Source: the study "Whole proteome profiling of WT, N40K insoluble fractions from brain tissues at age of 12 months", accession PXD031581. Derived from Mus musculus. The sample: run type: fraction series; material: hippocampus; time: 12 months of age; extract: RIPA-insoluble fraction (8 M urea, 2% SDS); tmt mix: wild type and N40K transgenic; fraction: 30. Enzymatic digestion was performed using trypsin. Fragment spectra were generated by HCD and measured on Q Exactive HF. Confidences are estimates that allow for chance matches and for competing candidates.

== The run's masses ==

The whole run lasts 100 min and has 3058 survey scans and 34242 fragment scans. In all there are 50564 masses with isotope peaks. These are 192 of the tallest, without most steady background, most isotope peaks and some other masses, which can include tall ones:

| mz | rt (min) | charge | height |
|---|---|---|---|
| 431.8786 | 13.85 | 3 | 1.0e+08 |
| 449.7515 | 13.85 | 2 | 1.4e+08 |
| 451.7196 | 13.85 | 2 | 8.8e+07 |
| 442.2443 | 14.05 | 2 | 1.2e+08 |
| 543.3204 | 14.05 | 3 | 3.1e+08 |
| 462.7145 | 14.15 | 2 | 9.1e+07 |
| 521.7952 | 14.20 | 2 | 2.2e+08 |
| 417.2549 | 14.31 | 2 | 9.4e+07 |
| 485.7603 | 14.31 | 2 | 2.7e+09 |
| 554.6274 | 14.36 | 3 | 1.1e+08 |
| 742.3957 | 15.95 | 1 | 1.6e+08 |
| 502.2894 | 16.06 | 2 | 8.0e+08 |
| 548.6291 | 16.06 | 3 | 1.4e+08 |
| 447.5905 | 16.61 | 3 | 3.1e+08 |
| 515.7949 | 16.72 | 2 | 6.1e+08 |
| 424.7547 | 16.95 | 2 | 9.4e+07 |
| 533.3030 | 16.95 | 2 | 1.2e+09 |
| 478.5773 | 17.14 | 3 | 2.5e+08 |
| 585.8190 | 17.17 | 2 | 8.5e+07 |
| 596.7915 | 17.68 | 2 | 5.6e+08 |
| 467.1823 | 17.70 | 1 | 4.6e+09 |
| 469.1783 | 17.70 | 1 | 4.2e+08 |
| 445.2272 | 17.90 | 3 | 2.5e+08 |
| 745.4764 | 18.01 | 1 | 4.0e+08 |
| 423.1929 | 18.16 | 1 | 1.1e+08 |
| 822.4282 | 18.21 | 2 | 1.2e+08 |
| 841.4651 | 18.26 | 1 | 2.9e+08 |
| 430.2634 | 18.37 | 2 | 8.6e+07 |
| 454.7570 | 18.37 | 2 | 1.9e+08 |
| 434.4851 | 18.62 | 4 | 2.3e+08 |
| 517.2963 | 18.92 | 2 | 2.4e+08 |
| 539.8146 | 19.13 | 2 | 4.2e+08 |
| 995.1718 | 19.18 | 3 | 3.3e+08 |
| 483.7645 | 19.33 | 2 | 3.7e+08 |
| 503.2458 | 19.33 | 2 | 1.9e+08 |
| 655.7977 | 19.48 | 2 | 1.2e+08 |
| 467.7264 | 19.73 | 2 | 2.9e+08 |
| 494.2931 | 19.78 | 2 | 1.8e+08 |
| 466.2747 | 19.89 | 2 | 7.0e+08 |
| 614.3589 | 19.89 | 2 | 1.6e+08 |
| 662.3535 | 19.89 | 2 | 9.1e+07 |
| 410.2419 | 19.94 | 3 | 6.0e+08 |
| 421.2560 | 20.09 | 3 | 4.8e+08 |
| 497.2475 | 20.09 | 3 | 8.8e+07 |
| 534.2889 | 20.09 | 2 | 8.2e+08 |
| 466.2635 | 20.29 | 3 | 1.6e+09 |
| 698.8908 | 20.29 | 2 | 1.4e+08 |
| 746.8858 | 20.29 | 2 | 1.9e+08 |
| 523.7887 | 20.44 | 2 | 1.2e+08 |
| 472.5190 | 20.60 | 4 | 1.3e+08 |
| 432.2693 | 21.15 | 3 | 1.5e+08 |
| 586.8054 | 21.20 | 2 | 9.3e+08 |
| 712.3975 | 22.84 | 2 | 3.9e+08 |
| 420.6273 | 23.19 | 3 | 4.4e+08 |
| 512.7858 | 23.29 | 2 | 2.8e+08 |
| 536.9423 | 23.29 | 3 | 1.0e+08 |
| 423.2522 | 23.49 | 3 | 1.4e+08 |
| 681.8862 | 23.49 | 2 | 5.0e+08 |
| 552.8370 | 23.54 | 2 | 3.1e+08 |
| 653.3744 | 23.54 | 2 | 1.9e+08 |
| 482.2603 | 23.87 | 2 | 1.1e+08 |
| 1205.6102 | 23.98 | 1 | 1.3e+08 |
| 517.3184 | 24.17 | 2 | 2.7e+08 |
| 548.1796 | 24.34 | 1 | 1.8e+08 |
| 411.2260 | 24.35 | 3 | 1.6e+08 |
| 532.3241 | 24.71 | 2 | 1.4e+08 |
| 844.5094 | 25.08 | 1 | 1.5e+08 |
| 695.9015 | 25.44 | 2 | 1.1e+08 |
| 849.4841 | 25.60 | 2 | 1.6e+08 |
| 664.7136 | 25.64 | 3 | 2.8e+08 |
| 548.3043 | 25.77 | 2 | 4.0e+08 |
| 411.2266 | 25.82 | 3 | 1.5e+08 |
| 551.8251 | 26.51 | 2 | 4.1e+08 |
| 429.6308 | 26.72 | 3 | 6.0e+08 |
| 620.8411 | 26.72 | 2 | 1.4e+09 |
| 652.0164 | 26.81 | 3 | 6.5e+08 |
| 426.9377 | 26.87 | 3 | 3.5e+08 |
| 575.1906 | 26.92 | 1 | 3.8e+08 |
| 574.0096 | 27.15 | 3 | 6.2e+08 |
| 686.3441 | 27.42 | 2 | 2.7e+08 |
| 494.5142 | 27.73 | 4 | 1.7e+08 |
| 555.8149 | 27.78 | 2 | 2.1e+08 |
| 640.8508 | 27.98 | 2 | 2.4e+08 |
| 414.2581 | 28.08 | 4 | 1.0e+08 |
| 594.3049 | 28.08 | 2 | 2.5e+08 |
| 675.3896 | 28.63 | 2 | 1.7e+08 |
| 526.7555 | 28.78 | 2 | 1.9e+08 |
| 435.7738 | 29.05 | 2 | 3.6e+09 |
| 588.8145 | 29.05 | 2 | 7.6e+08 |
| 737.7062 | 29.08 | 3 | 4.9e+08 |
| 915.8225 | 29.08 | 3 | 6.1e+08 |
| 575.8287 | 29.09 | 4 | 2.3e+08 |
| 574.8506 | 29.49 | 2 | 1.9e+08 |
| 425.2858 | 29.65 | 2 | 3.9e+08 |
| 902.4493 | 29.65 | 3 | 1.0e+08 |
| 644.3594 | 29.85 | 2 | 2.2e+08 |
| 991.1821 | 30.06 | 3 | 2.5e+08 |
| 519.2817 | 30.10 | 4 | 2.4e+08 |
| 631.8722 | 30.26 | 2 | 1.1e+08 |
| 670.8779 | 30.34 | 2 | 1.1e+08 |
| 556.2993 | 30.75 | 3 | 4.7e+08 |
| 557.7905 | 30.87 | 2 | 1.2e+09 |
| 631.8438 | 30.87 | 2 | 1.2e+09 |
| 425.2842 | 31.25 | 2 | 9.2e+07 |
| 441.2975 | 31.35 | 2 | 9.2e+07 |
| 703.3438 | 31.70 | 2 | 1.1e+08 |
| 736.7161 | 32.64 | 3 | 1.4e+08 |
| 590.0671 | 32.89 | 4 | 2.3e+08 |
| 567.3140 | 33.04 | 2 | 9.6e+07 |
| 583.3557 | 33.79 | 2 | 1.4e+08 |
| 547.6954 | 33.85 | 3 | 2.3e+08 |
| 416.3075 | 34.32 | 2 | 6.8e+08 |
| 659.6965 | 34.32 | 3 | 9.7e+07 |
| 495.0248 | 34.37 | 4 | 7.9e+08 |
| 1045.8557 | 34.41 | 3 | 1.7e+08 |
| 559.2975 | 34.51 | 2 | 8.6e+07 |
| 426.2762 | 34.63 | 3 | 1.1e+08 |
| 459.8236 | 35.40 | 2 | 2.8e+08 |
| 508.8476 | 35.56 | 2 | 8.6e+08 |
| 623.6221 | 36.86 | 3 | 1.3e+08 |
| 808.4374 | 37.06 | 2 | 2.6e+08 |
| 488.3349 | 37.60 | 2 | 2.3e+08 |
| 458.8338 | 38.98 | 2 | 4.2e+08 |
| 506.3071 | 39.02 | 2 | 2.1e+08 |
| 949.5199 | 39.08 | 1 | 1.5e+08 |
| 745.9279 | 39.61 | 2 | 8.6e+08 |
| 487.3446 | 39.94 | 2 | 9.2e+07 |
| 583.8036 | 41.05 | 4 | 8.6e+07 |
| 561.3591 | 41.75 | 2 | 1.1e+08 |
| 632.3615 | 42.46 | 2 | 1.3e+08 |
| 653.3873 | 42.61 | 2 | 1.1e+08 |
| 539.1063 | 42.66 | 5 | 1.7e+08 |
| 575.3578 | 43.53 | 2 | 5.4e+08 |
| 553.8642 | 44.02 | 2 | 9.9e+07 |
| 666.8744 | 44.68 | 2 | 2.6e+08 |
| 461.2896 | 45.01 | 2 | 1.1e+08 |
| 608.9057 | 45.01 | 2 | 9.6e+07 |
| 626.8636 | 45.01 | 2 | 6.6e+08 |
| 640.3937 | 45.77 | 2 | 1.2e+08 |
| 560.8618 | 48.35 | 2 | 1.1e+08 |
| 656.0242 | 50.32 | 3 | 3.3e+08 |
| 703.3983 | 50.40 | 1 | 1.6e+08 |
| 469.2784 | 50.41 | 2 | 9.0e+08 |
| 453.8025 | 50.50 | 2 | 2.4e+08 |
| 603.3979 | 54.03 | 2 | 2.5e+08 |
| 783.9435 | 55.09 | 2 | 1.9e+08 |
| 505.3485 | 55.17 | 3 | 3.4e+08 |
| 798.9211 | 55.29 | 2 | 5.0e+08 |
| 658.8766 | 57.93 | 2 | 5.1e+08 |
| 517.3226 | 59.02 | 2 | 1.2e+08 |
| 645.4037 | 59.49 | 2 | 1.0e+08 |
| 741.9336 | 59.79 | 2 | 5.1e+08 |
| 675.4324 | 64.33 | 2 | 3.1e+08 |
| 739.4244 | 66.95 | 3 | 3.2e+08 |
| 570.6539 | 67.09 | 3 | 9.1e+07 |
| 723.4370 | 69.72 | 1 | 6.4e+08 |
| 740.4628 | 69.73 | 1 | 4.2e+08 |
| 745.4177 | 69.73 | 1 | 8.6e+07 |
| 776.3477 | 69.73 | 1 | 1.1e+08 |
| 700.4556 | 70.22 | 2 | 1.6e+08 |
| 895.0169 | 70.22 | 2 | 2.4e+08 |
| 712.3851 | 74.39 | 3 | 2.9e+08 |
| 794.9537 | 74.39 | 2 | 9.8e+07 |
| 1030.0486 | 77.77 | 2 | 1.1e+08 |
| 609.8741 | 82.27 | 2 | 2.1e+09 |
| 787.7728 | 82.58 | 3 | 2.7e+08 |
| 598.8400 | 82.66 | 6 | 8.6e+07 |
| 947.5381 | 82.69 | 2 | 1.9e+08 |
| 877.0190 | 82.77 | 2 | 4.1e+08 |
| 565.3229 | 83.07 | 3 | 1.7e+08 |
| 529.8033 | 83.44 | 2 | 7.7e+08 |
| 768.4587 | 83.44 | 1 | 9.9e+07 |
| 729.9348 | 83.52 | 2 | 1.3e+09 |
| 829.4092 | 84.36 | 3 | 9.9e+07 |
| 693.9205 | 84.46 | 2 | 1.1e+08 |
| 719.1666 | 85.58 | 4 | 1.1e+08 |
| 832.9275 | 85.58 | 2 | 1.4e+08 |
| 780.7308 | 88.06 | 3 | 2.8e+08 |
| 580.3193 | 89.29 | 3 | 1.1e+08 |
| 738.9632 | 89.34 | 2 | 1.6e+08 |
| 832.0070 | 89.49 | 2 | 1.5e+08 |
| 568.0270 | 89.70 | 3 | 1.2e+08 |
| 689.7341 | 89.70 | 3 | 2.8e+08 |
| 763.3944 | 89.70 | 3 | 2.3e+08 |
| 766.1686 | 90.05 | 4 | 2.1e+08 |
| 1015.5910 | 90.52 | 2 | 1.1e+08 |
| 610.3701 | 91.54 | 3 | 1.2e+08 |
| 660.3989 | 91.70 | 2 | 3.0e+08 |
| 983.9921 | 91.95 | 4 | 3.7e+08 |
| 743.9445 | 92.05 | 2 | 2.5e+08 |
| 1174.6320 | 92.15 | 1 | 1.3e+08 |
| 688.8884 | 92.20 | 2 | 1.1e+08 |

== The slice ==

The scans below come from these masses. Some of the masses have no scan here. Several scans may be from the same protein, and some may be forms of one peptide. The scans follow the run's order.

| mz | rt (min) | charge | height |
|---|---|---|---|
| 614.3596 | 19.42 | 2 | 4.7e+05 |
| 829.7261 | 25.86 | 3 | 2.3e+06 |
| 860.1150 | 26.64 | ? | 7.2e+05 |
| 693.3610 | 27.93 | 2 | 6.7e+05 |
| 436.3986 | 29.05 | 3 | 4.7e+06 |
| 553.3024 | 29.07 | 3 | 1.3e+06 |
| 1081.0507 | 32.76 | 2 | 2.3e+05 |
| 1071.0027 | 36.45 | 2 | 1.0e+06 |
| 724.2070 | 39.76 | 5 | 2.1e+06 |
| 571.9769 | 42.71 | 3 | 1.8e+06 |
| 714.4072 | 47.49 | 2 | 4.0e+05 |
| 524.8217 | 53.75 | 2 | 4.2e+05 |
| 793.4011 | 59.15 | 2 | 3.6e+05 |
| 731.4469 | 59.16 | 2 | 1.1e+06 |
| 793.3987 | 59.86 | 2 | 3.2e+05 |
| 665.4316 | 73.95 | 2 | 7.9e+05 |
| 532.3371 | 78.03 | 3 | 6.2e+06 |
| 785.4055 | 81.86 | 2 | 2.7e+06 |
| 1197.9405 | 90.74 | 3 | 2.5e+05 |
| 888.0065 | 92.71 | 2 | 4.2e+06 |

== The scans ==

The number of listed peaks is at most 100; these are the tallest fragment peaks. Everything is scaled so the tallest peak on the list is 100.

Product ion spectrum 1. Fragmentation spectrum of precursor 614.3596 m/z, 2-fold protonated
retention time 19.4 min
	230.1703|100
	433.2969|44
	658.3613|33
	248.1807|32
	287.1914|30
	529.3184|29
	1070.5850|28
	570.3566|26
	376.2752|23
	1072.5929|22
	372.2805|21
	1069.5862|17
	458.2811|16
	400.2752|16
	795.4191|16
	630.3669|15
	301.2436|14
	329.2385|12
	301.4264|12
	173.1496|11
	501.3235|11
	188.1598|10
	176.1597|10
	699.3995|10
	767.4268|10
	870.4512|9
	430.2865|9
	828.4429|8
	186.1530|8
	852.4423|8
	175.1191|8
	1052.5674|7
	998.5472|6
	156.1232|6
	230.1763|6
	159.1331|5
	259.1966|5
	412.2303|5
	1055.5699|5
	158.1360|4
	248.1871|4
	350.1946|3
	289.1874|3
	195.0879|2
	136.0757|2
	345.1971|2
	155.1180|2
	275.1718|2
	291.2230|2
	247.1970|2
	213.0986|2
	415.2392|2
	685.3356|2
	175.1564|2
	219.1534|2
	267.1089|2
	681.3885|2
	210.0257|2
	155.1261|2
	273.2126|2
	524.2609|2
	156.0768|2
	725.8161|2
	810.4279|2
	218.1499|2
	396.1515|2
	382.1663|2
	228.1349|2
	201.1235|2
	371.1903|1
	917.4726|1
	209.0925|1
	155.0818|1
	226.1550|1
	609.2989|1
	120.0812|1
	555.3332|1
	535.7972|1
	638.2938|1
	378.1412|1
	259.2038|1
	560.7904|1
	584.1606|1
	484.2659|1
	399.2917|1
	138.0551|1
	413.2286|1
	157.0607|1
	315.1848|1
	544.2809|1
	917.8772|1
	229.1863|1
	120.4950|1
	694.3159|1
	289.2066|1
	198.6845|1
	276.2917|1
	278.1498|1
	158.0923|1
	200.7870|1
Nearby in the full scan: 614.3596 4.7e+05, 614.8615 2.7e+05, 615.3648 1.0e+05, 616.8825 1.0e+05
Putative peptide: [TMT6plex]-GIEEHGK[TMT6plex]
Certainty: 99%
Explained peaks: y1 = 376.28, y2 = 433.30, y3 = 570.36, y4 = 699.40, y5 = 828.44, b1 = 287.19, b2 = 400.28, b3 = 529.32, b4 = 658.36, b5 = 795.42, b6 = 852.44, y4-H2O = 681.39, y5-H2O = 810.43, a1 = 259.20, a2 = 372.28, a3 = 501.32, a4 = 630.37, a5 = 767.43, int(EEH-H2O) = 378.14, int(EEH) = 396.15, cleaved tag = 230.17

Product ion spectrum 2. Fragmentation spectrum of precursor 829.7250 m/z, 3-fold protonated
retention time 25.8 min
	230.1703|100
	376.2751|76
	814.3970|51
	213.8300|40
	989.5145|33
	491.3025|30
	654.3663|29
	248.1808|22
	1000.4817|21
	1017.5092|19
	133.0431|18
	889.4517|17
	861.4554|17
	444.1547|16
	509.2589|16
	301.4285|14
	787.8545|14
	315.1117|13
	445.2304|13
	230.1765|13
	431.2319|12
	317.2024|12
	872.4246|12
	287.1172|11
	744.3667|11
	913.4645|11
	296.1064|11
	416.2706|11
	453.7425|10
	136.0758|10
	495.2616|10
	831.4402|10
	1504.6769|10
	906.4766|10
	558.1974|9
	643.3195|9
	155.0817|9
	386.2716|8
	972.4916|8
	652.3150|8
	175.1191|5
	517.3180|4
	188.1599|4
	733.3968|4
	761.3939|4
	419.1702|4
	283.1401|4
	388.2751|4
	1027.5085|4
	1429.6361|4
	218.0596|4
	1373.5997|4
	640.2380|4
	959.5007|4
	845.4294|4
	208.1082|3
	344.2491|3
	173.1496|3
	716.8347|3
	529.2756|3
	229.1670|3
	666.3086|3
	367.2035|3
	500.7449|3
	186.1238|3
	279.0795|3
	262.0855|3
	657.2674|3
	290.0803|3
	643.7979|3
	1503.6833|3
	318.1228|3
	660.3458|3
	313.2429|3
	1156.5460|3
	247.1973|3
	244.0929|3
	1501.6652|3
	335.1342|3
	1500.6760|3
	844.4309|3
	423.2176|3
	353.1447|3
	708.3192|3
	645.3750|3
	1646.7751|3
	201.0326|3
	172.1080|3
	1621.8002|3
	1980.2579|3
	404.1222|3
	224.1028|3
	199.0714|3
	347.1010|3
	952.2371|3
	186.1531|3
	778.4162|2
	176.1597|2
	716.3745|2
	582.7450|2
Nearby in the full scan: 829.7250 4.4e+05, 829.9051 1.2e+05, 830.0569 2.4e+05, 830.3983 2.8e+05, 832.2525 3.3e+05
Putative peptide: [TMT6plex]-RC[Carbamidomethyl]NTQQPGC[Carbamidomethyl]ENVC[Carbamidomethyl]YDK[TMT6plex]
Certainty: 99%
Explained peaks: y1 = 376.28, y2 = 491.30, y3 = 654.37, y4 = 814.40, y5 = 913.46, y6 = 1027.51, y7 = 1156.55, y9 = 1373.60, b1 = 386.27, b3 = 660.35, b4 = 761.39, b5 = 889.45, b5++ = 445.23, b6 = 1017.51, b6++ = 509.26, b9++ = 666.31, b11++ = 787.85, b2-NH3 = 529.28, b3-NH3 = 643.32, b4-NH3 = 744.37, b5-NH3 = 872.42, b6-NH3 = 1000.48, b6-NH3++ = 500.74, a4 = 733.40, a5 = 861.46, a6 = 989.51, int(QPG) = 283.14, int(PGC[Carbamidomethyl]) = 315.11, int(GC[Carbamidomethyl]E) = 347.10, int(C[Carbamidomethyl]EN) = 404.12, int(PGC[Carbamidomethyl]E) = 444.15, int(PGC[Carbamidomethyl]EN) = 558.20, int(PGC[Carbamidomethyl]ENV) = 657.27, C(cam) immonium = 133.04, Y immonium = 136.08, cleaved tag = 230.17

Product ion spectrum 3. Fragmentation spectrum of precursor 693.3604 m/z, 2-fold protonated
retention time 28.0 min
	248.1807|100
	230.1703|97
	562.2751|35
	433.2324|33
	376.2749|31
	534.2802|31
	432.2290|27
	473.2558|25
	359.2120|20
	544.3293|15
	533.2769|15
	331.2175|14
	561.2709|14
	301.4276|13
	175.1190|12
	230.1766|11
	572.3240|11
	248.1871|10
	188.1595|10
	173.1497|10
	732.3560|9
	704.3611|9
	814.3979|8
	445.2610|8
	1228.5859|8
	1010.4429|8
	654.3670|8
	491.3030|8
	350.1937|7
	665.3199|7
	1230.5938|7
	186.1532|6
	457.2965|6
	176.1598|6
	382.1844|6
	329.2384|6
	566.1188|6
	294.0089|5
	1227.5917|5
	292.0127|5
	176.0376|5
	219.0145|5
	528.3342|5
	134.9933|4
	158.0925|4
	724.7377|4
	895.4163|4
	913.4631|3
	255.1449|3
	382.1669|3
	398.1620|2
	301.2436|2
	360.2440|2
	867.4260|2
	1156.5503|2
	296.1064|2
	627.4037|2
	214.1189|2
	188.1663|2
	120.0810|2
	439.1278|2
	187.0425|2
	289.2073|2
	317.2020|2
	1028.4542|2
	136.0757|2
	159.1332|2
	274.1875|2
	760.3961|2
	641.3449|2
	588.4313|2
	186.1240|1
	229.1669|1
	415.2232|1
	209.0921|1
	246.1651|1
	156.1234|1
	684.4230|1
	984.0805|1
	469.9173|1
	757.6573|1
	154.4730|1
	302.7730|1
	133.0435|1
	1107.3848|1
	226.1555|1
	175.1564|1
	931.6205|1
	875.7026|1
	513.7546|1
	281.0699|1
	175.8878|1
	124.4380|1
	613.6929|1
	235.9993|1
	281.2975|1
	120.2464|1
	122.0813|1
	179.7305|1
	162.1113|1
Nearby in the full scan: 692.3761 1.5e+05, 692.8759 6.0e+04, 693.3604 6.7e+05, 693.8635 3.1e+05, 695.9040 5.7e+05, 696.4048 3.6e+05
Against scan 2, this peptide measures about 1101.45 Da lighter. Recurring here: that scan's y1, y2, y3, y4 and y5.
Putative peptide: [TMT6plex]-ENVC[Carbamidomethyl]YDK[TMT6plex]
Certainty: 99%
Explained peaks: y1 = 376.27, y2 = 491.30, y3 = 654.37, y4 = 814.40, y5 = 913.46, b1 = 359.21, b2 = 473.26, b3 = 572.32, b4 = 732.36, b5 = 895.42, b6 = 1010.44, a1 = 331.22, a2 = 445.26, a3 = 544.33, a4 = 704.36, a5 = 867.43, int(C[Carbamidomethyl]YD) = 439.13, C(cam) immonium = 133.04, Y immonium = 136.08, cleaved tag = 230.17

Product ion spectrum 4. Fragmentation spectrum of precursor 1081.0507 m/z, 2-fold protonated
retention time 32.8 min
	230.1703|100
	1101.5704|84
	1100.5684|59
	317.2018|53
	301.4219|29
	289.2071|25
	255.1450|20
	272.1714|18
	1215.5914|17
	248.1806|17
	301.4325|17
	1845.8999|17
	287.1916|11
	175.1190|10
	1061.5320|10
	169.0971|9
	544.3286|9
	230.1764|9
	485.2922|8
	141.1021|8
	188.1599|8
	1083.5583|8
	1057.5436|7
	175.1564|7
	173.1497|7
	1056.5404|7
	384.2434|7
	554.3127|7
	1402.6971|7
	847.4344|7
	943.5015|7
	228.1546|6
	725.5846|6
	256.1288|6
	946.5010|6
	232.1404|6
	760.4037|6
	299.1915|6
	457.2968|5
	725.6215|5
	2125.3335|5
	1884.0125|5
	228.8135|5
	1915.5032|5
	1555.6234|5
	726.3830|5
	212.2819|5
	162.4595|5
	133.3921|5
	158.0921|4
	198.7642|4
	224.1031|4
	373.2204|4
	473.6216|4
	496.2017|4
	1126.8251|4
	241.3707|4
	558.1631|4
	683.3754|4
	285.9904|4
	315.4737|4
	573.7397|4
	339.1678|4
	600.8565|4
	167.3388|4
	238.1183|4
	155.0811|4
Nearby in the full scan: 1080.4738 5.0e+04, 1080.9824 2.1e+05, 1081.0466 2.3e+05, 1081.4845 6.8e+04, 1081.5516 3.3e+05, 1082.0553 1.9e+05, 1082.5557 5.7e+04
Putative peptide: [TMT6plex]-SPASTSSVN[Deamidated]GTPGSQLSTPR
Certainty: 90%
Explained peaks: y1 = 175.12, y2 = 272.17, y3 = 373.22, y11 = 1100.57, y12 = 1215.59, b1 = 317.20, b3 = 485.29, b6 = 760.40, b7 = 847.43, b8 = 946.50, b9 = 1061.53, y1-NH3 = 158.09, y2-NH3 = 255.15, b4-H2O = 554.31, a1 = 289.21, a3 = 457.30, int(PAS-H2O) = 238.12, int(PAS) = 256.13, cleaved tag = 230.17

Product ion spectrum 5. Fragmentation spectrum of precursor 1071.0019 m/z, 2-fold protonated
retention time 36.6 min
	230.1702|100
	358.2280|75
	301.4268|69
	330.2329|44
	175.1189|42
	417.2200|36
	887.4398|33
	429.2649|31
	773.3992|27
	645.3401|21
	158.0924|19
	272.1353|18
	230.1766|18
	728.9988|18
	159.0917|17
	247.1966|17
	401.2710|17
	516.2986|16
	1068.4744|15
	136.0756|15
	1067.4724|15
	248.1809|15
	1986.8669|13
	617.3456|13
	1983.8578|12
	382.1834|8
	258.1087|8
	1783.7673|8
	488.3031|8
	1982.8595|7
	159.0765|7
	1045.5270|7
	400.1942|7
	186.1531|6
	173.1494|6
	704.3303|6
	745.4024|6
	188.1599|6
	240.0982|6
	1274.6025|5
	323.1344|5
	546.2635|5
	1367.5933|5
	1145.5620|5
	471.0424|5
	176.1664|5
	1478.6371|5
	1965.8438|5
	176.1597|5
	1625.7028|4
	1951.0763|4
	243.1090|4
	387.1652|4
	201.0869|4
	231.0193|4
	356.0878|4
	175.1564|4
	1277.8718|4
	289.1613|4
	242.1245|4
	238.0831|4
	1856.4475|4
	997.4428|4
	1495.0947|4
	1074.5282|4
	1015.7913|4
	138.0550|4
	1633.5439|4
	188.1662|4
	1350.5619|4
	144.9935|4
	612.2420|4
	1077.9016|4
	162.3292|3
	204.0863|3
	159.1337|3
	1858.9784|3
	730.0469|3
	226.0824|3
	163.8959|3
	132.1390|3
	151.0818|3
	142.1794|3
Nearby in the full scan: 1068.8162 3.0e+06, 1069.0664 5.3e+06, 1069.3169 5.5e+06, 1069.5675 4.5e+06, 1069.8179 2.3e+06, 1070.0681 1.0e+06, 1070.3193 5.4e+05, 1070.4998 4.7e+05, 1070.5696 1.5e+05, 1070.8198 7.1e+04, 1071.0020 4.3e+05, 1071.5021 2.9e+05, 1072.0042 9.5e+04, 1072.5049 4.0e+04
Putative peptide: not identified

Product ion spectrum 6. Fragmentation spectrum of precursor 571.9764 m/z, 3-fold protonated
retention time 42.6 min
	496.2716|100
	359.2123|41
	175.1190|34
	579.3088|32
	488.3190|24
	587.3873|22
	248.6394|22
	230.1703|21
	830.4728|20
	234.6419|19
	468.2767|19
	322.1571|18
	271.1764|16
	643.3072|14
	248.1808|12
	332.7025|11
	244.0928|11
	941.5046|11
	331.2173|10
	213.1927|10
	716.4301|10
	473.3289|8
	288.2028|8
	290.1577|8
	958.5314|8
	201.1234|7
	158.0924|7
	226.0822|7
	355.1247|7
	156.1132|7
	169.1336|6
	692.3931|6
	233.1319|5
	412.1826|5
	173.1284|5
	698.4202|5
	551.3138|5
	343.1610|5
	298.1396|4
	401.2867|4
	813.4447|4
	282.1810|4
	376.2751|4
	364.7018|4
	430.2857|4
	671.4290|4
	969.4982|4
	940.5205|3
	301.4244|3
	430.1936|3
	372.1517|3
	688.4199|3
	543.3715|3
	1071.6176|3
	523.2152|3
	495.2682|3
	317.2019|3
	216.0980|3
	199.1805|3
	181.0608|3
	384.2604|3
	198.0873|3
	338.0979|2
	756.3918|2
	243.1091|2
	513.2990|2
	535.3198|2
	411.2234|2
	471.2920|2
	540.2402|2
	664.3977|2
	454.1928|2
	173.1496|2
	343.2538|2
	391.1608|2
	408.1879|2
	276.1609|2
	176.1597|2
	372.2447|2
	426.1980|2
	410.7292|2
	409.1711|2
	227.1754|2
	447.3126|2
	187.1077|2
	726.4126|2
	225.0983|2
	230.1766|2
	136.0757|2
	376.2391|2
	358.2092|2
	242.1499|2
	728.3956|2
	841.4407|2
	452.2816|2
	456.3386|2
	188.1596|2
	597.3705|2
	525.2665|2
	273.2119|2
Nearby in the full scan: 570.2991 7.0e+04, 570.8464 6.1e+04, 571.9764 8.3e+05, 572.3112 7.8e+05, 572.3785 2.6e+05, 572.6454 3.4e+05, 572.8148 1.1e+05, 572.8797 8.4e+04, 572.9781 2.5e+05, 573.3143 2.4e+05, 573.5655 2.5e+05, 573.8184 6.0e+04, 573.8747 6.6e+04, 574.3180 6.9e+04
Putative peptide: [TMT6plex]-EHM[Oxidation]IQNEVSILR
Certainty: 99%
Explained peaks: y1 = 175.12, y2 = 288.20, y3 = 401.29, y4 = 488.32, y5 = 587.39, y6 = 716.43, y7 = 830.47, y8 = 958.53, y9 = 1071.62, b1 = 359.21, b2 = 496.27, b2++ = 248.64, b3 = 643.31, b3++ = 322.16, b4 = 756.39, y1-NH3 = 158.09, y2-NH3 = 271.18, y3-NH3 = 384.26, y4-NH3 = 471.29, y6-H2O = 698.42, y7-NH3 = 813.44, y8-H2O = 940.52, y8-NH3 = 941.50, b3-CH4SO = 579.31, b4-CH4SO = 692.39, a1 = 331.22, a2 = 468.28, a4 = 728.40, int(SI-CO) = 173.13, int(VS) = 187.11, int(IL-CO) = 199.18, int(SI) = 201.12, int(NE-CO) = 216.10, int(NE-H2O) = 226.08, int(IL) = 227.18, int(IQ) = 242.15, int(QN) = 243.11, int(NE) = 244.09, int(NEV) = 343.16, int(QNE) = 372.15, int(NEVS) = 430.19, cleaved tag = 230.17

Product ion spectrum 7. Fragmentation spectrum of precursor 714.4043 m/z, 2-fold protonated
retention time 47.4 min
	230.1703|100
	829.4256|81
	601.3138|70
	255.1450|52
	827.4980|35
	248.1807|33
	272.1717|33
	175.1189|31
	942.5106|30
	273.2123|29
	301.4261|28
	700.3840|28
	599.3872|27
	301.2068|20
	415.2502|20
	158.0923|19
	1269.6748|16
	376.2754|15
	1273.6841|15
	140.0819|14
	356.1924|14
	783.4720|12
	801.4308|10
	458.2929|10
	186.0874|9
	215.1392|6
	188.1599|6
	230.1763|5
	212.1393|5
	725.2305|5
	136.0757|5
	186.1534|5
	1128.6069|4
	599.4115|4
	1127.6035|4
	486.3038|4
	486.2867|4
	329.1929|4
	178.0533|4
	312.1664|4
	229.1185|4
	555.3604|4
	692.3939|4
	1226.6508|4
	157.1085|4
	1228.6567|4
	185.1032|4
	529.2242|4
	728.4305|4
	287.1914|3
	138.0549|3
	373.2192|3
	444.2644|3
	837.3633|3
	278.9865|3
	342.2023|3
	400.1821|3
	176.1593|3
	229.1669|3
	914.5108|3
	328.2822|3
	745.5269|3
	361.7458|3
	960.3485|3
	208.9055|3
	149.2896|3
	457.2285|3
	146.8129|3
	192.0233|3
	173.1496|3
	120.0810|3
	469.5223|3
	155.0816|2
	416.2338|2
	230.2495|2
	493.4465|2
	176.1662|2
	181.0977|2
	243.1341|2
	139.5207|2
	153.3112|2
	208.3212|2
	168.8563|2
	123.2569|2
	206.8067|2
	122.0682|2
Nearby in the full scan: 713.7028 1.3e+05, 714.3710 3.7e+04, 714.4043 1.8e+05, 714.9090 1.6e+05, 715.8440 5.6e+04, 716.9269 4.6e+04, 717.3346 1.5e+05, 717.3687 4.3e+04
Putative peptide: [TMT6plex]-ANADVEIITPR
Certainty: 99%
Explained peaks: y1 = 175.12, y2 = 272.17, y3 = 373.22, y4 = 486.30, y5 = 599.39, y6 = 728.43, y7 = 827.50, y10 = 1127.60, b1 = 301.21, b2 = 415.25, b3 = 486.29, b4 = 601.31, b5 = 700.38, b6 = 829.43, b7 = 942.51, y1-H2O = 157.11, y1-NH3 = 158.09, y2-NH3 = 255.15, y3-NH3 = 356.19, a1 = 273.21, a3 = 458.29, a6 = 801.43, a7 = 914.51, int(NA) = 186.09, int(IT) = 215.14, int(VE) = 229.12, int(EI) = 243.13, int(VEI) = 342.20, int(NADV) = 400.18, int(DVEI) = 457.23, cleaved tag = 230.17, y10 isotope = 1128.61

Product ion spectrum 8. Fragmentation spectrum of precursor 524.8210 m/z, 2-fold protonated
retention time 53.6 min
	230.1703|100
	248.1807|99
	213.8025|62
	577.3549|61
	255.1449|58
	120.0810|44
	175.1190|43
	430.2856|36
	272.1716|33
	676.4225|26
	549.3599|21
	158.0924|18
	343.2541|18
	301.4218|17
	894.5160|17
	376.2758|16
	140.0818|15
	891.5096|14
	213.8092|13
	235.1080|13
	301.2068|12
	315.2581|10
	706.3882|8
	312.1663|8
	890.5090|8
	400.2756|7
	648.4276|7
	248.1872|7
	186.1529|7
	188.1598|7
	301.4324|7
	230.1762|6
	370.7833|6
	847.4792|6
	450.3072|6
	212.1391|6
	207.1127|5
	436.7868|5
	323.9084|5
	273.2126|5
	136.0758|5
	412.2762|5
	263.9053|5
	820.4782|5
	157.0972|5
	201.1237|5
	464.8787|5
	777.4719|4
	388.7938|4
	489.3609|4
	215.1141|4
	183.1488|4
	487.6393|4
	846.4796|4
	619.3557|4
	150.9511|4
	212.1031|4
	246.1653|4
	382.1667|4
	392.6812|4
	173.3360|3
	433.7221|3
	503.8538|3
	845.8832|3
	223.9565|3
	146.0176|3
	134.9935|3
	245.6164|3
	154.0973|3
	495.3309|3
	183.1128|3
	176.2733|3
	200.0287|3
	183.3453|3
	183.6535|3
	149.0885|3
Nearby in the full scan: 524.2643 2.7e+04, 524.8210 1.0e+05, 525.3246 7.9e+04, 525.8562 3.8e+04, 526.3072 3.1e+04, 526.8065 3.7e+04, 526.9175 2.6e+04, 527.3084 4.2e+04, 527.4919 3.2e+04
Putative peptide: [TMT6plex]-LSFVTPR
Certainty: 98%
Explained peaks: y1 = 175.12, y2 = 272.17, y5 = 619.36, y6 = 706.39, b1 = 343.25, b2 = 430.29, b3 = 577.35, b4 = 676.42, b5 = 777.47, y1-NH3 = 158.09, y2-NH3 = 255.14, b2-H2O = 412.28, a1 = 315.26, a3 = 549.36, a4 = 648.43, F immonium = 120.08, cleaved tag = 230.17

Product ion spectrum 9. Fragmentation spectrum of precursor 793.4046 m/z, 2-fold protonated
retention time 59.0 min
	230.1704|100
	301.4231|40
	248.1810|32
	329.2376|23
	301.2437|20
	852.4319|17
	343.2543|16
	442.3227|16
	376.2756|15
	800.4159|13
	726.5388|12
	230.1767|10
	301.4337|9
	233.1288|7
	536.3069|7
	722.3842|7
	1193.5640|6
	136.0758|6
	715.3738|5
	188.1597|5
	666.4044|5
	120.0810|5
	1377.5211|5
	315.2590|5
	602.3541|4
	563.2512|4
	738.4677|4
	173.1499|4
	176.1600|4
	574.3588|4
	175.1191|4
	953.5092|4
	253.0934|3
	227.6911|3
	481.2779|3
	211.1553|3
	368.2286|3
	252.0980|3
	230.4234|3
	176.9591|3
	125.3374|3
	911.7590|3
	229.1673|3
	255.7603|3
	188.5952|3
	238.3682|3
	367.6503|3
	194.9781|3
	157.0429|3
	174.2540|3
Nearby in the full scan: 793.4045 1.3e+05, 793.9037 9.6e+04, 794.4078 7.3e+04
Putative peptide: [TMT6plex]-VLC[Carbamidomethyl]M[Oxidation]DWC[Carbamidomethyl]K[TMT6plex]
Certainty: 99%
Explained peaks: y1 = 376.28, y2 = 536.31, y3 = 722.38, b1 = 329.24, b2 = 442.32, b3 = 602.35, y7-CH4SO = 1193.56, b5-CH4SO = 800.42, a1 = 301.24, a3 = 574.36, cleaved tag = 230.17

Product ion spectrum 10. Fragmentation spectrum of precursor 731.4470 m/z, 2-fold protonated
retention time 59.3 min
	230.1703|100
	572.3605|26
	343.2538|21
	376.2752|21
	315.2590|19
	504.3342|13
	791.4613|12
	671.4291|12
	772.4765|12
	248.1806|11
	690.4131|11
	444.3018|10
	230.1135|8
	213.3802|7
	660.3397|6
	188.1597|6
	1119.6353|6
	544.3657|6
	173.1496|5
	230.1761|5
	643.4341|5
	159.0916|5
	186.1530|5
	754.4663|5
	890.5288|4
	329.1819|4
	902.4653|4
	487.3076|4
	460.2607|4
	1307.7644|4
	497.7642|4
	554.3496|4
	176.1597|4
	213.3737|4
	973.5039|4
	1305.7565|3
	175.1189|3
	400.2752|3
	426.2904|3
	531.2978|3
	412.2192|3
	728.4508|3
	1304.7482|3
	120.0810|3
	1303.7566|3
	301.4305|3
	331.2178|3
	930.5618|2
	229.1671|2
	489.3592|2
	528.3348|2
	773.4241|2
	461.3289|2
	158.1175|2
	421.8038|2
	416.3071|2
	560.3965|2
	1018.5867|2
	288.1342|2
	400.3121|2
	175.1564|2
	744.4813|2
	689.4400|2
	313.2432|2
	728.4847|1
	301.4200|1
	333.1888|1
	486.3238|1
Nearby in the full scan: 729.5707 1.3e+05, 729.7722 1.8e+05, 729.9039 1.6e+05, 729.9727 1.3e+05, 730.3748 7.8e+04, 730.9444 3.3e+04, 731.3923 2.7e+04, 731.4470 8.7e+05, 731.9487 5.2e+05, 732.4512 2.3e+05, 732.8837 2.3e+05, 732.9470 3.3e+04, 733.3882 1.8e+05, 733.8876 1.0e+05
Putative peptide: [TMT6plex]-ITQVTWQK[TMT6plex]
Certainty: 99%
Explained peaks: y1 = 376.28, y2 = 504.33, y3 = 690.41, y4 = 791.46, y5 = 890.53, y6 = 1018.59, y7 = 1119.64, b1 = 343.25, b2 = 444.30, b3 = 572.36, b4 = 671.43, b5 = 772.48, y2-H2O = 486.32, y2-NH3 = 487.31, b2-H2O = 426.29, b3-H2O = 554.35, b5-H2O = 754.47, a1 = 315.26, a2 = 416.31, a3 = 544.37, a4 = 643.43, a5 = 744.48, int(TQ) = 230.11, int(TW) = 288.13, int(TQV) = 329.18, W immonium = 159.09, cleaved tag = 230.17

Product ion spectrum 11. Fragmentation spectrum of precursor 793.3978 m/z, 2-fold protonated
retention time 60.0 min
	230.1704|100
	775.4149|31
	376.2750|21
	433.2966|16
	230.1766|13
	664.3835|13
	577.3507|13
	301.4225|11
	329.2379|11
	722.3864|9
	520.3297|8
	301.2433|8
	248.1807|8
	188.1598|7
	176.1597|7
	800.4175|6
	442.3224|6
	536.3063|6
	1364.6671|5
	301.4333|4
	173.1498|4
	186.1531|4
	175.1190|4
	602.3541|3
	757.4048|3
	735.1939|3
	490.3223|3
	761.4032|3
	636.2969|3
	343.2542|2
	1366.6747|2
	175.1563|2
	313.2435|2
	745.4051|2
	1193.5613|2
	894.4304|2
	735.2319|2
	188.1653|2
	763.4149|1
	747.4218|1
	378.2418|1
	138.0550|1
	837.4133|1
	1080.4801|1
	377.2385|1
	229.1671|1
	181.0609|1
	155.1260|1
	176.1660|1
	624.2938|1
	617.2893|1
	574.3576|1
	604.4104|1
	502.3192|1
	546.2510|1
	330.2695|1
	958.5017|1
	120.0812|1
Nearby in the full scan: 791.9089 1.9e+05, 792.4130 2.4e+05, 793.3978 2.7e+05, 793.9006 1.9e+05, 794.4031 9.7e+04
The same precursor as scan 9. The peaks in common include that scan's b1, b2, b3, y1, y2 and y3.
Putative peptide: [TMT6plex]-VLC[Carbamidomethyl]M[Oxidation]DWC[Carbamidomethyl]K[TMT6plex]
Certainty: 90%
Explained peaks: y1 = 376.28, y2 = 536.31, y3 = 722.39, y4 = 837.41, b1 = 329.24, b2 = 442.32, b3 = 602.35, y6-CH4SO = 1080.48, y7-CH4SO = 1193.56, b5-CH4SO = 800.42, a1 = 301.24, a3 = 574.36, p-CH4SO++ = 761.40, cleaved tag = 230.17

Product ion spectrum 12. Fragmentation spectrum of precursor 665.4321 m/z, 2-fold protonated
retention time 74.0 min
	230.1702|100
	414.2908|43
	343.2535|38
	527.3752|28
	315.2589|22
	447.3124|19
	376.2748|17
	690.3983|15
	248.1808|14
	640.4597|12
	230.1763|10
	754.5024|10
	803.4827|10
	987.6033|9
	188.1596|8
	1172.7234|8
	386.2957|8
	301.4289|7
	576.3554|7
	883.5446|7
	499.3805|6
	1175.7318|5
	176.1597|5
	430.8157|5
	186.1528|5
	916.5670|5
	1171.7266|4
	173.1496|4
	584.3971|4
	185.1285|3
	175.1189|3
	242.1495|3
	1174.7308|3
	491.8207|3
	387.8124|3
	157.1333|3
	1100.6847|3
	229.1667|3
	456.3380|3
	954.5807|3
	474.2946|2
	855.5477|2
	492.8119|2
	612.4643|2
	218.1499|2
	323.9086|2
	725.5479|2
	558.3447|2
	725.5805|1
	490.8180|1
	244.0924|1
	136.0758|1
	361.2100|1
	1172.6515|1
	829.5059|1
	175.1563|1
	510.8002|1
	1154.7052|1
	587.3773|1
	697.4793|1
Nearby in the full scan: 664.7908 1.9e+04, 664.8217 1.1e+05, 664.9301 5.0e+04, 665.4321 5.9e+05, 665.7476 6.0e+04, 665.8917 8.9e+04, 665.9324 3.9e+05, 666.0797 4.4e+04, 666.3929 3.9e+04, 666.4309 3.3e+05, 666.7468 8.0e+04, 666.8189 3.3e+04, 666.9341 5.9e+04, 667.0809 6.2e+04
Putative peptide: [TMT6plex]-LALLNEAK[TMT6plex]
Certainty: 99%
Explained peaks: y1 = 376.27, y2 = 447.31, y3 = 576.36, y4 = 690.40, y5 = 803.48, y6 = 916.57, y7 = 987.60, b1 = 343.25, b2 = 414.29, b3 = 527.38, b4 = 640.46, b5 = 754.50, b6 = 883.54, b7 = 954.58, y3-H2O = 558.34, a1 = 315.26, a2 = 386.30, a3 = 499.38, a4 = 612.46, a6 = 855.55, int(AL-CO) = 157.13, int(AL) = 185.13, int(NE) = 244.09, cleaved tag = 230.17

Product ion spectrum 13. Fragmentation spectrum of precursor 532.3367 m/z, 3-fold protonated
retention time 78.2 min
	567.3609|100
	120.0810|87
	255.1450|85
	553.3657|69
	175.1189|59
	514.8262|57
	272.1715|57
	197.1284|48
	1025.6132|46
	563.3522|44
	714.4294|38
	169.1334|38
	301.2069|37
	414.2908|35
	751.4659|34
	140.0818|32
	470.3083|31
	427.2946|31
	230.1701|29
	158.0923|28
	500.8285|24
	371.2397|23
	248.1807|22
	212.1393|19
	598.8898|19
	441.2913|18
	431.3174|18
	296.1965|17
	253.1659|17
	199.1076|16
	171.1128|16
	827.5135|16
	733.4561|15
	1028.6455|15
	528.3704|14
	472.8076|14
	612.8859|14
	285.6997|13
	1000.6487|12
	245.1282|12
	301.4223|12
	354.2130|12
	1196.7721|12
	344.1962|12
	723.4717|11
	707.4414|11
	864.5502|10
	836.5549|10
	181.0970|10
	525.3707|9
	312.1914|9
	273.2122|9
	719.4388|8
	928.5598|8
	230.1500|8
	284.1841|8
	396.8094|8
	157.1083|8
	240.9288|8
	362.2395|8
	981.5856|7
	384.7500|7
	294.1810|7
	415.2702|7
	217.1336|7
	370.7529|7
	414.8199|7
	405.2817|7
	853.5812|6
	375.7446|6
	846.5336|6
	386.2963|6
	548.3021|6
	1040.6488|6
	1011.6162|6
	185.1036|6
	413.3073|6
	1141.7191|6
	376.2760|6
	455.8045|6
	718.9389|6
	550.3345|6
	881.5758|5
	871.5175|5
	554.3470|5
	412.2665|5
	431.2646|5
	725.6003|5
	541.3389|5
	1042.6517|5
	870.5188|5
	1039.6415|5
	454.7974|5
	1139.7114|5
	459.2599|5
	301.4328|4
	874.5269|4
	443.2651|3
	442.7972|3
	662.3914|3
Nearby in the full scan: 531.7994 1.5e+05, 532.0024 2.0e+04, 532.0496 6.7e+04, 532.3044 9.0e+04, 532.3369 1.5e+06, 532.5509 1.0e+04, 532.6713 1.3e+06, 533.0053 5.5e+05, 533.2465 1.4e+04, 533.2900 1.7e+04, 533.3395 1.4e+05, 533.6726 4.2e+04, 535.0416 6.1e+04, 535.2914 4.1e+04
Putative peptide: [TMT6plex]-ALRPTIFPVVPR
Certainty: 99%
Explained peaks: y1 = 175.12, y2 = 272.17, y3 = 371.24, y4 = 470.31, y5 = 567.36, y5++ = 284.18, y6 = 714.43, y7 = 827.51, y8 = 928.56, y9 = 1025.61, b1 = 301.21, b2 = 414.29, b3++ = 285.70, b5++ = 384.75, b6 = 881.58, b6++ = 441.29, b7 = 1028.65, b7++ = 514.83, b8++ = 563.35, b9++ = 612.89, y1-H2O = 157.11, y1-NH3 = 158.09, y2-NH3 = 255.15, y3-NH3 = 354.21, y5-NH3 = 550.33, b3-NH3 = 553.37, b5-NH3 = 751.47, b5-H2O++ = 375.74, b6-NH3 = 864.55, b7-NH3 = 1011.62, b8-H2O++ = 554.35, a1 = 273.21, a2 = 386.30, a6 = 853.58, a7 = 1000.65, int(PV-CO) = 169.13, int(PT-CO) = 171.11, int(PT-H2O) = 181.10, int(PV) = 197.13, int(PT) = 199.11, int(FP-CO) = 217.13, int(FP) = 245.13, int(PTI-H2O) = 294.18, int(PVV) = 296.20, int(PTI) = 312.19, int(FPV) = 344.20, int(FPVV) = 443.27, int(PTIF) = 459.26, F immonium = 120.08, cleaved tag = 230.17

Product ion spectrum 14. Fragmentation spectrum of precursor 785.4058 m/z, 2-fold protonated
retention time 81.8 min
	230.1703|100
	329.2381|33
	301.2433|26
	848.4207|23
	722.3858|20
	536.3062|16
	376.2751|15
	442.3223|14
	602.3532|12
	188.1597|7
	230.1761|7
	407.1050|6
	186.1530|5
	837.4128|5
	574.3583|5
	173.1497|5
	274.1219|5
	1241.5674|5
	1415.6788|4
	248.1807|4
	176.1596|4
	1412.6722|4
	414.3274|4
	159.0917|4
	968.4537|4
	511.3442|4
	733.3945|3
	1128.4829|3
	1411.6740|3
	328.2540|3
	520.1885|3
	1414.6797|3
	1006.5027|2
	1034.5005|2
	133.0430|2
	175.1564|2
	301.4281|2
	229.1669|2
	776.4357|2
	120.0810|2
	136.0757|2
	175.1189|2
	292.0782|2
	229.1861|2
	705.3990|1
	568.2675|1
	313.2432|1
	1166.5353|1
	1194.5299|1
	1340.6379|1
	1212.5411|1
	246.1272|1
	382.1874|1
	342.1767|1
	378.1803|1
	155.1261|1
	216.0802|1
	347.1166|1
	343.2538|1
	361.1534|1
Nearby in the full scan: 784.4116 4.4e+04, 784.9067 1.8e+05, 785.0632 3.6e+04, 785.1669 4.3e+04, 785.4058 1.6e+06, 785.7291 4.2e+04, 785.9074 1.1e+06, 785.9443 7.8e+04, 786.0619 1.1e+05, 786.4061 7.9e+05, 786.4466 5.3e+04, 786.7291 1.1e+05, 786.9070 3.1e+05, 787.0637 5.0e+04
Compared with scan 11, the neutral mass is about 15.98 Da lighter. Shared peaks include that scan's b1, b2, b3, y1, y2, y3 and y4.
Putative peptide: [TMT6plex]-VLC[Carbamidomethyl]MDWC[Carbamidomethyl]K[TMT6plex]
Certainty: 99%
Explained peaks: y1 = 376.28, y2 = 536.31, y3 = 722.39, y4 = 837.41, y5 = 968.45, y6 = 1128.48, y7 = 1241.57, b1 = 329.24, b2 = 442.32, b3 = 602.35, b4 = 733.39, b5 = 848.42, b6 = 1034.50, b7 = 1194.53, a1 = 301.24, a2 = 414.33, a3 = 574.36, a4 = 705.40, a6 = 1006.50, a7 = 1166.54, int(LC[Carbamidomethyl]-CO) = 246.13, int(LC[Carbamidomethyl]) = 274.12, int(C[Carbamidomethyl]M) = 292.08, int(WC[Carbamidomethyl]) = 347.12, int(C[Carbamidomethyl]MD) = 407.11, int(LC[Carbamidomethyl]MD) = 520.19, C(cam) immonium = 133.04, W immonium = 159.09, cleaved tag = 230.17

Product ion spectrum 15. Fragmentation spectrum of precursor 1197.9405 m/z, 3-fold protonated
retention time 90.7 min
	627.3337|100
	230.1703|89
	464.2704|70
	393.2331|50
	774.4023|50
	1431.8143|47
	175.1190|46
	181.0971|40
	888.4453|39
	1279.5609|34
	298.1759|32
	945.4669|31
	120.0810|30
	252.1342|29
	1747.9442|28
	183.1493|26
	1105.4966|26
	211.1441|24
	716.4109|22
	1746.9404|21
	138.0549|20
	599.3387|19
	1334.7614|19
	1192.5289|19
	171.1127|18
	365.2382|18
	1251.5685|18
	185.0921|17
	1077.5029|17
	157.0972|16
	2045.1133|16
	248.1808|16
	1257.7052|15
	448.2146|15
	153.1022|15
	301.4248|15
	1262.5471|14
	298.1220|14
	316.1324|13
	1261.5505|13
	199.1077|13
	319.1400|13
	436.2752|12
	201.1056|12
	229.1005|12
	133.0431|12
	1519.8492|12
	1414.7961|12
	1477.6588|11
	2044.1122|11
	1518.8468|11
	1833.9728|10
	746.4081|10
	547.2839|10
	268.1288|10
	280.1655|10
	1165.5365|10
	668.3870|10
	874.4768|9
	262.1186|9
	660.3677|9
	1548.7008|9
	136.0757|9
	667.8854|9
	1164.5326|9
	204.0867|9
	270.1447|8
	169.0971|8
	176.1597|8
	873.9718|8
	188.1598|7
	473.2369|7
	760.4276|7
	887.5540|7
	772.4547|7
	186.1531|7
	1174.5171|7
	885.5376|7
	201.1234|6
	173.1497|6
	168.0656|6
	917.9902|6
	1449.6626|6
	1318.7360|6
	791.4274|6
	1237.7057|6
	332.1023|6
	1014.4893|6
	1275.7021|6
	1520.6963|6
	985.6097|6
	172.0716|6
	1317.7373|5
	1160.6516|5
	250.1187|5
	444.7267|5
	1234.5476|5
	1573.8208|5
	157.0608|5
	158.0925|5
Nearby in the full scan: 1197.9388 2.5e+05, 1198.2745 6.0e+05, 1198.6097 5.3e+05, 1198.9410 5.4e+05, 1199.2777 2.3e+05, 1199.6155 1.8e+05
Putative peptide: [TMT6plex]-YAYFNGC[Carbamidomethyl]SSPTAPLSPMSPPGYK[TMT6plex]LVTGDR
Certainty: 99%
Explained peaks: y1 = 175.12, y4 = 448.21, y5 = 547.28, y6 = 660.37, y9 = 1237.71, y10 = 1334.76, y10++ = 667.89, y11 = 1431.81, y11++ = 716.41, y12 = 1518.85, y14 = 1746.94, y14++ = 873.97, y15 = 1833.97, y17 = 2044.11, b1 = 393.23, b2 = 464.27, b3 = 627.33, b4 = 774.40, b5 = 888.45, b6 = 945.47, b7 = 1105.50, b8 = 1192.53, b9 = 1279.56, b11 = 1477.66, b12 = 1548.70, y1-NH3 = 158.09, y10-NH3 = 1317.74, y11-NH3 = 1414.80, b8-H2O = 1174.52, b9-H2O = 1261.55, a1 = 365.24, a2 = 436.28, a3 = 599.34, a4 = 746.41, a7 = 1077.50, a8 = 1164.53, a9 = 1251.57, a11 = 1449.66, a12 = 1520.70, int(SP-CO) = 157.10, int(AP) = 169.10, int(PT-CO) = 171.11, int(NG) = 172.07, int(PT-H2O) = 181.10, int(PL-CO) = 183.15, int(SP) = 185.09, int(PT) = 199.11, int(PM-CO) = 201.11, int(LS) = 201.12, int(PL) = 211.14, int(PM) = 229.10, int(PPG) = 252.13, int(FN) = 262.12, int(PTA) = 270.14, int(PLS-H2O) = 280.17, int(SPM-H2O) = 298.12, int(PLS) = 298.18, int(SPM) = 316.13, int(FNG) = 319.14, int(NGC[Carbamidomethyl]) = 332.10, int(PPGYK[TMT6plex]) = 772.45, int(PPGYK[TMT6plex]L) = 885.54, int(PGYK[TMT6plex]LV) = 887.55, F immonium = 120.08, C(cam) immonium = 133.04, Y immonium = 136.08, cleaved tag = 230.17, y10++ isotope = 668.39, y14++ isotope = 874.48, a8 isotope = 1165.54, b9-H2O isotope = 1262.55, y10-NH3 isotope = 1318.74, y12 isotope = 1519.85, y14 isotope = 1747.94, y17 isotope = 2045.11

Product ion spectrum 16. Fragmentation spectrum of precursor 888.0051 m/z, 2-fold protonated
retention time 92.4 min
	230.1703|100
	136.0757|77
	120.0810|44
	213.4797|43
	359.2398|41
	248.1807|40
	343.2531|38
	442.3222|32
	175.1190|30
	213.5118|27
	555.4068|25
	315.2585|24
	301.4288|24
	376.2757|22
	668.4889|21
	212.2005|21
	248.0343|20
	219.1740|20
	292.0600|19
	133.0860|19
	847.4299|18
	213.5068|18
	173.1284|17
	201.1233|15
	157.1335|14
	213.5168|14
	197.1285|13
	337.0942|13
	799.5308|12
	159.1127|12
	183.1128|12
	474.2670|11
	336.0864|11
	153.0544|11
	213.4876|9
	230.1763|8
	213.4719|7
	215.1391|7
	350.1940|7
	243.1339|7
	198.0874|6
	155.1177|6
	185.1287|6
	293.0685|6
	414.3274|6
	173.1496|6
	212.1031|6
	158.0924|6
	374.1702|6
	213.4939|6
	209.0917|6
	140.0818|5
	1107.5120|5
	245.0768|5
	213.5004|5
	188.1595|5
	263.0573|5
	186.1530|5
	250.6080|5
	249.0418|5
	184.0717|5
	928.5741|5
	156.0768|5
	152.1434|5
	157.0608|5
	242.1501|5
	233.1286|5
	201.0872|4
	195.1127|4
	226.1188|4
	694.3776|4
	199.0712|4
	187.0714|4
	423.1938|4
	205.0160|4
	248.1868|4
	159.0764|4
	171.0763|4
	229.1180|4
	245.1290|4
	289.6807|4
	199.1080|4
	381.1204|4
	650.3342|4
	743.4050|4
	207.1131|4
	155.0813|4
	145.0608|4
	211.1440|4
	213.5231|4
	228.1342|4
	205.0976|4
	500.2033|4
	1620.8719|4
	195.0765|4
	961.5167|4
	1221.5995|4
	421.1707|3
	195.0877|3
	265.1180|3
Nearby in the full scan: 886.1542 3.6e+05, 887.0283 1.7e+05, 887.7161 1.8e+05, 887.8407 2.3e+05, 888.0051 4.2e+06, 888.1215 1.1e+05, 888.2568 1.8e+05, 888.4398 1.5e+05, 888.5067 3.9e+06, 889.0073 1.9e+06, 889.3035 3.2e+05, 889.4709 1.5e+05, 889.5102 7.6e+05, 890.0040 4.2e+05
Putative peptide: [TMT6plex]-LVILMEPFEDALR
Certainty: 99%
Explained peaks: y1 = 175.12, y3 = 359.24, y4 = 474.27, y7 = 847.43, y9 = 1107.51, b1 = 343.25, b2 = 442.32, b3 = 555.41, b4 = 668.49, b5 = 799.53, b6 = 928.57, y1-NH3 = 158.09, a1 = 315.26, a2 = 414.33, int(EPF) = 374.17, F immonium = 120.08, cleaved tag = 230.17

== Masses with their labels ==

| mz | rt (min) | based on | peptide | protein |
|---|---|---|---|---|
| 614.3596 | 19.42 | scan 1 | [TMT6plex]-GIEEHGK[TMT6plex] | Gja1 |
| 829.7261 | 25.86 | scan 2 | [TMT6plex]-RC[Carbamidomethyl]NTQQPGC[Carbamidomethyl]ENVC[Carbamidomethyl]YDK[TMT6plex] | Gja1 |
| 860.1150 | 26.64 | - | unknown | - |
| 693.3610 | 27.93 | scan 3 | [TMT6plex]-ENVC[Carbamidomethyl]YDK[TMT6plex] | Gja1 |
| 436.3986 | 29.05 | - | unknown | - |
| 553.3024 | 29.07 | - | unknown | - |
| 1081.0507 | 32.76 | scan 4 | [TMT6plex]-SPASTSSVN[Deamidated]GTPGSQLSTPR | Dclk1 |
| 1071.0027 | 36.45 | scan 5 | unknown | - |
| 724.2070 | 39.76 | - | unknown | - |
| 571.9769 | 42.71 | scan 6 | [TMT6plex]-EHM[Oxidation]IQNEVSILR | Dclk1 |
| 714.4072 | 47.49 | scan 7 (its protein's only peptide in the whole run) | [TMT6plex]-ANADVEIITPR | Plppr4 (rests on one peptide) |
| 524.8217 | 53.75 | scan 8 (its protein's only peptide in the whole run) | [TMT6plex]-LSFVTPR | Fat1 (rests on one peptide) |
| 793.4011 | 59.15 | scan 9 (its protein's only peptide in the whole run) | [TMT6plex]-VLC[Carbamidomethyl]M[Oxidation]DWC[Carbamidomethyl]K[TMT6plex] | Gnb5 (rests on one peptide) |
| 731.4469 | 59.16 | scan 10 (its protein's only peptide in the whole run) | [TMT6plex]-ITQVTWQK[TMT6plex] | Nectin1 (rests on one peptide) |
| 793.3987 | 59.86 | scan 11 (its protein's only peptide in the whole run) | [TMT6plex]-VLC[Carbamidomethyl]M[Oxidation]DWC[Carbamidomethyl]K[TMT6plex] | Gnb5 (rests on one peptide) |
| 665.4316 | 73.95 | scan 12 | [TMT6plex]-LALLNEAK[TMT6plex] | Rictor |
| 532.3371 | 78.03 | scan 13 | [TMT6plex]-ALRPTIFPVVPR | Acsl6 |
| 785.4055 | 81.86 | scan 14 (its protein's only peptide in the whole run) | [TMT6plex]-VLC[Carbamidomethyl]MDWC[Carbamidomethyl]K[TMT6plex] | Gnb5 (rests on one peptide) |
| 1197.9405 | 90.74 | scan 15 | [TMT6plex]-YAYFNGC[Carbamidomethyl]SSPTAPLSPMSPPGYK[TMT6plex]LVTGDR | Gja1 |
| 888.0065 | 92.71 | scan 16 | [TMT6plex]-LVILMEPFEDALR | Acsl6 |

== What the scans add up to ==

- Scans 1, 2, 3 and 15: 4 peptides of Gap junction alpha-1 protein (Gja1, P23242). These scans cover residues 53-68, 138-144 and 265-293 of its 382 residues.
- Scans 4 and 6: 2 peptides of Serine/threonine-protein kinase DCLK1 (Dclk1, Q9JLM8). These scans cover residues 307-326 and 446-457 of its 756 residues.
- Scans 13 and 16: 2 peptides of Long-chain-fatty-acid--CoA ligase 6 (Acsl6, Q91WC3). These scans cover residues 223-235 and 357-368 of its 697 residues.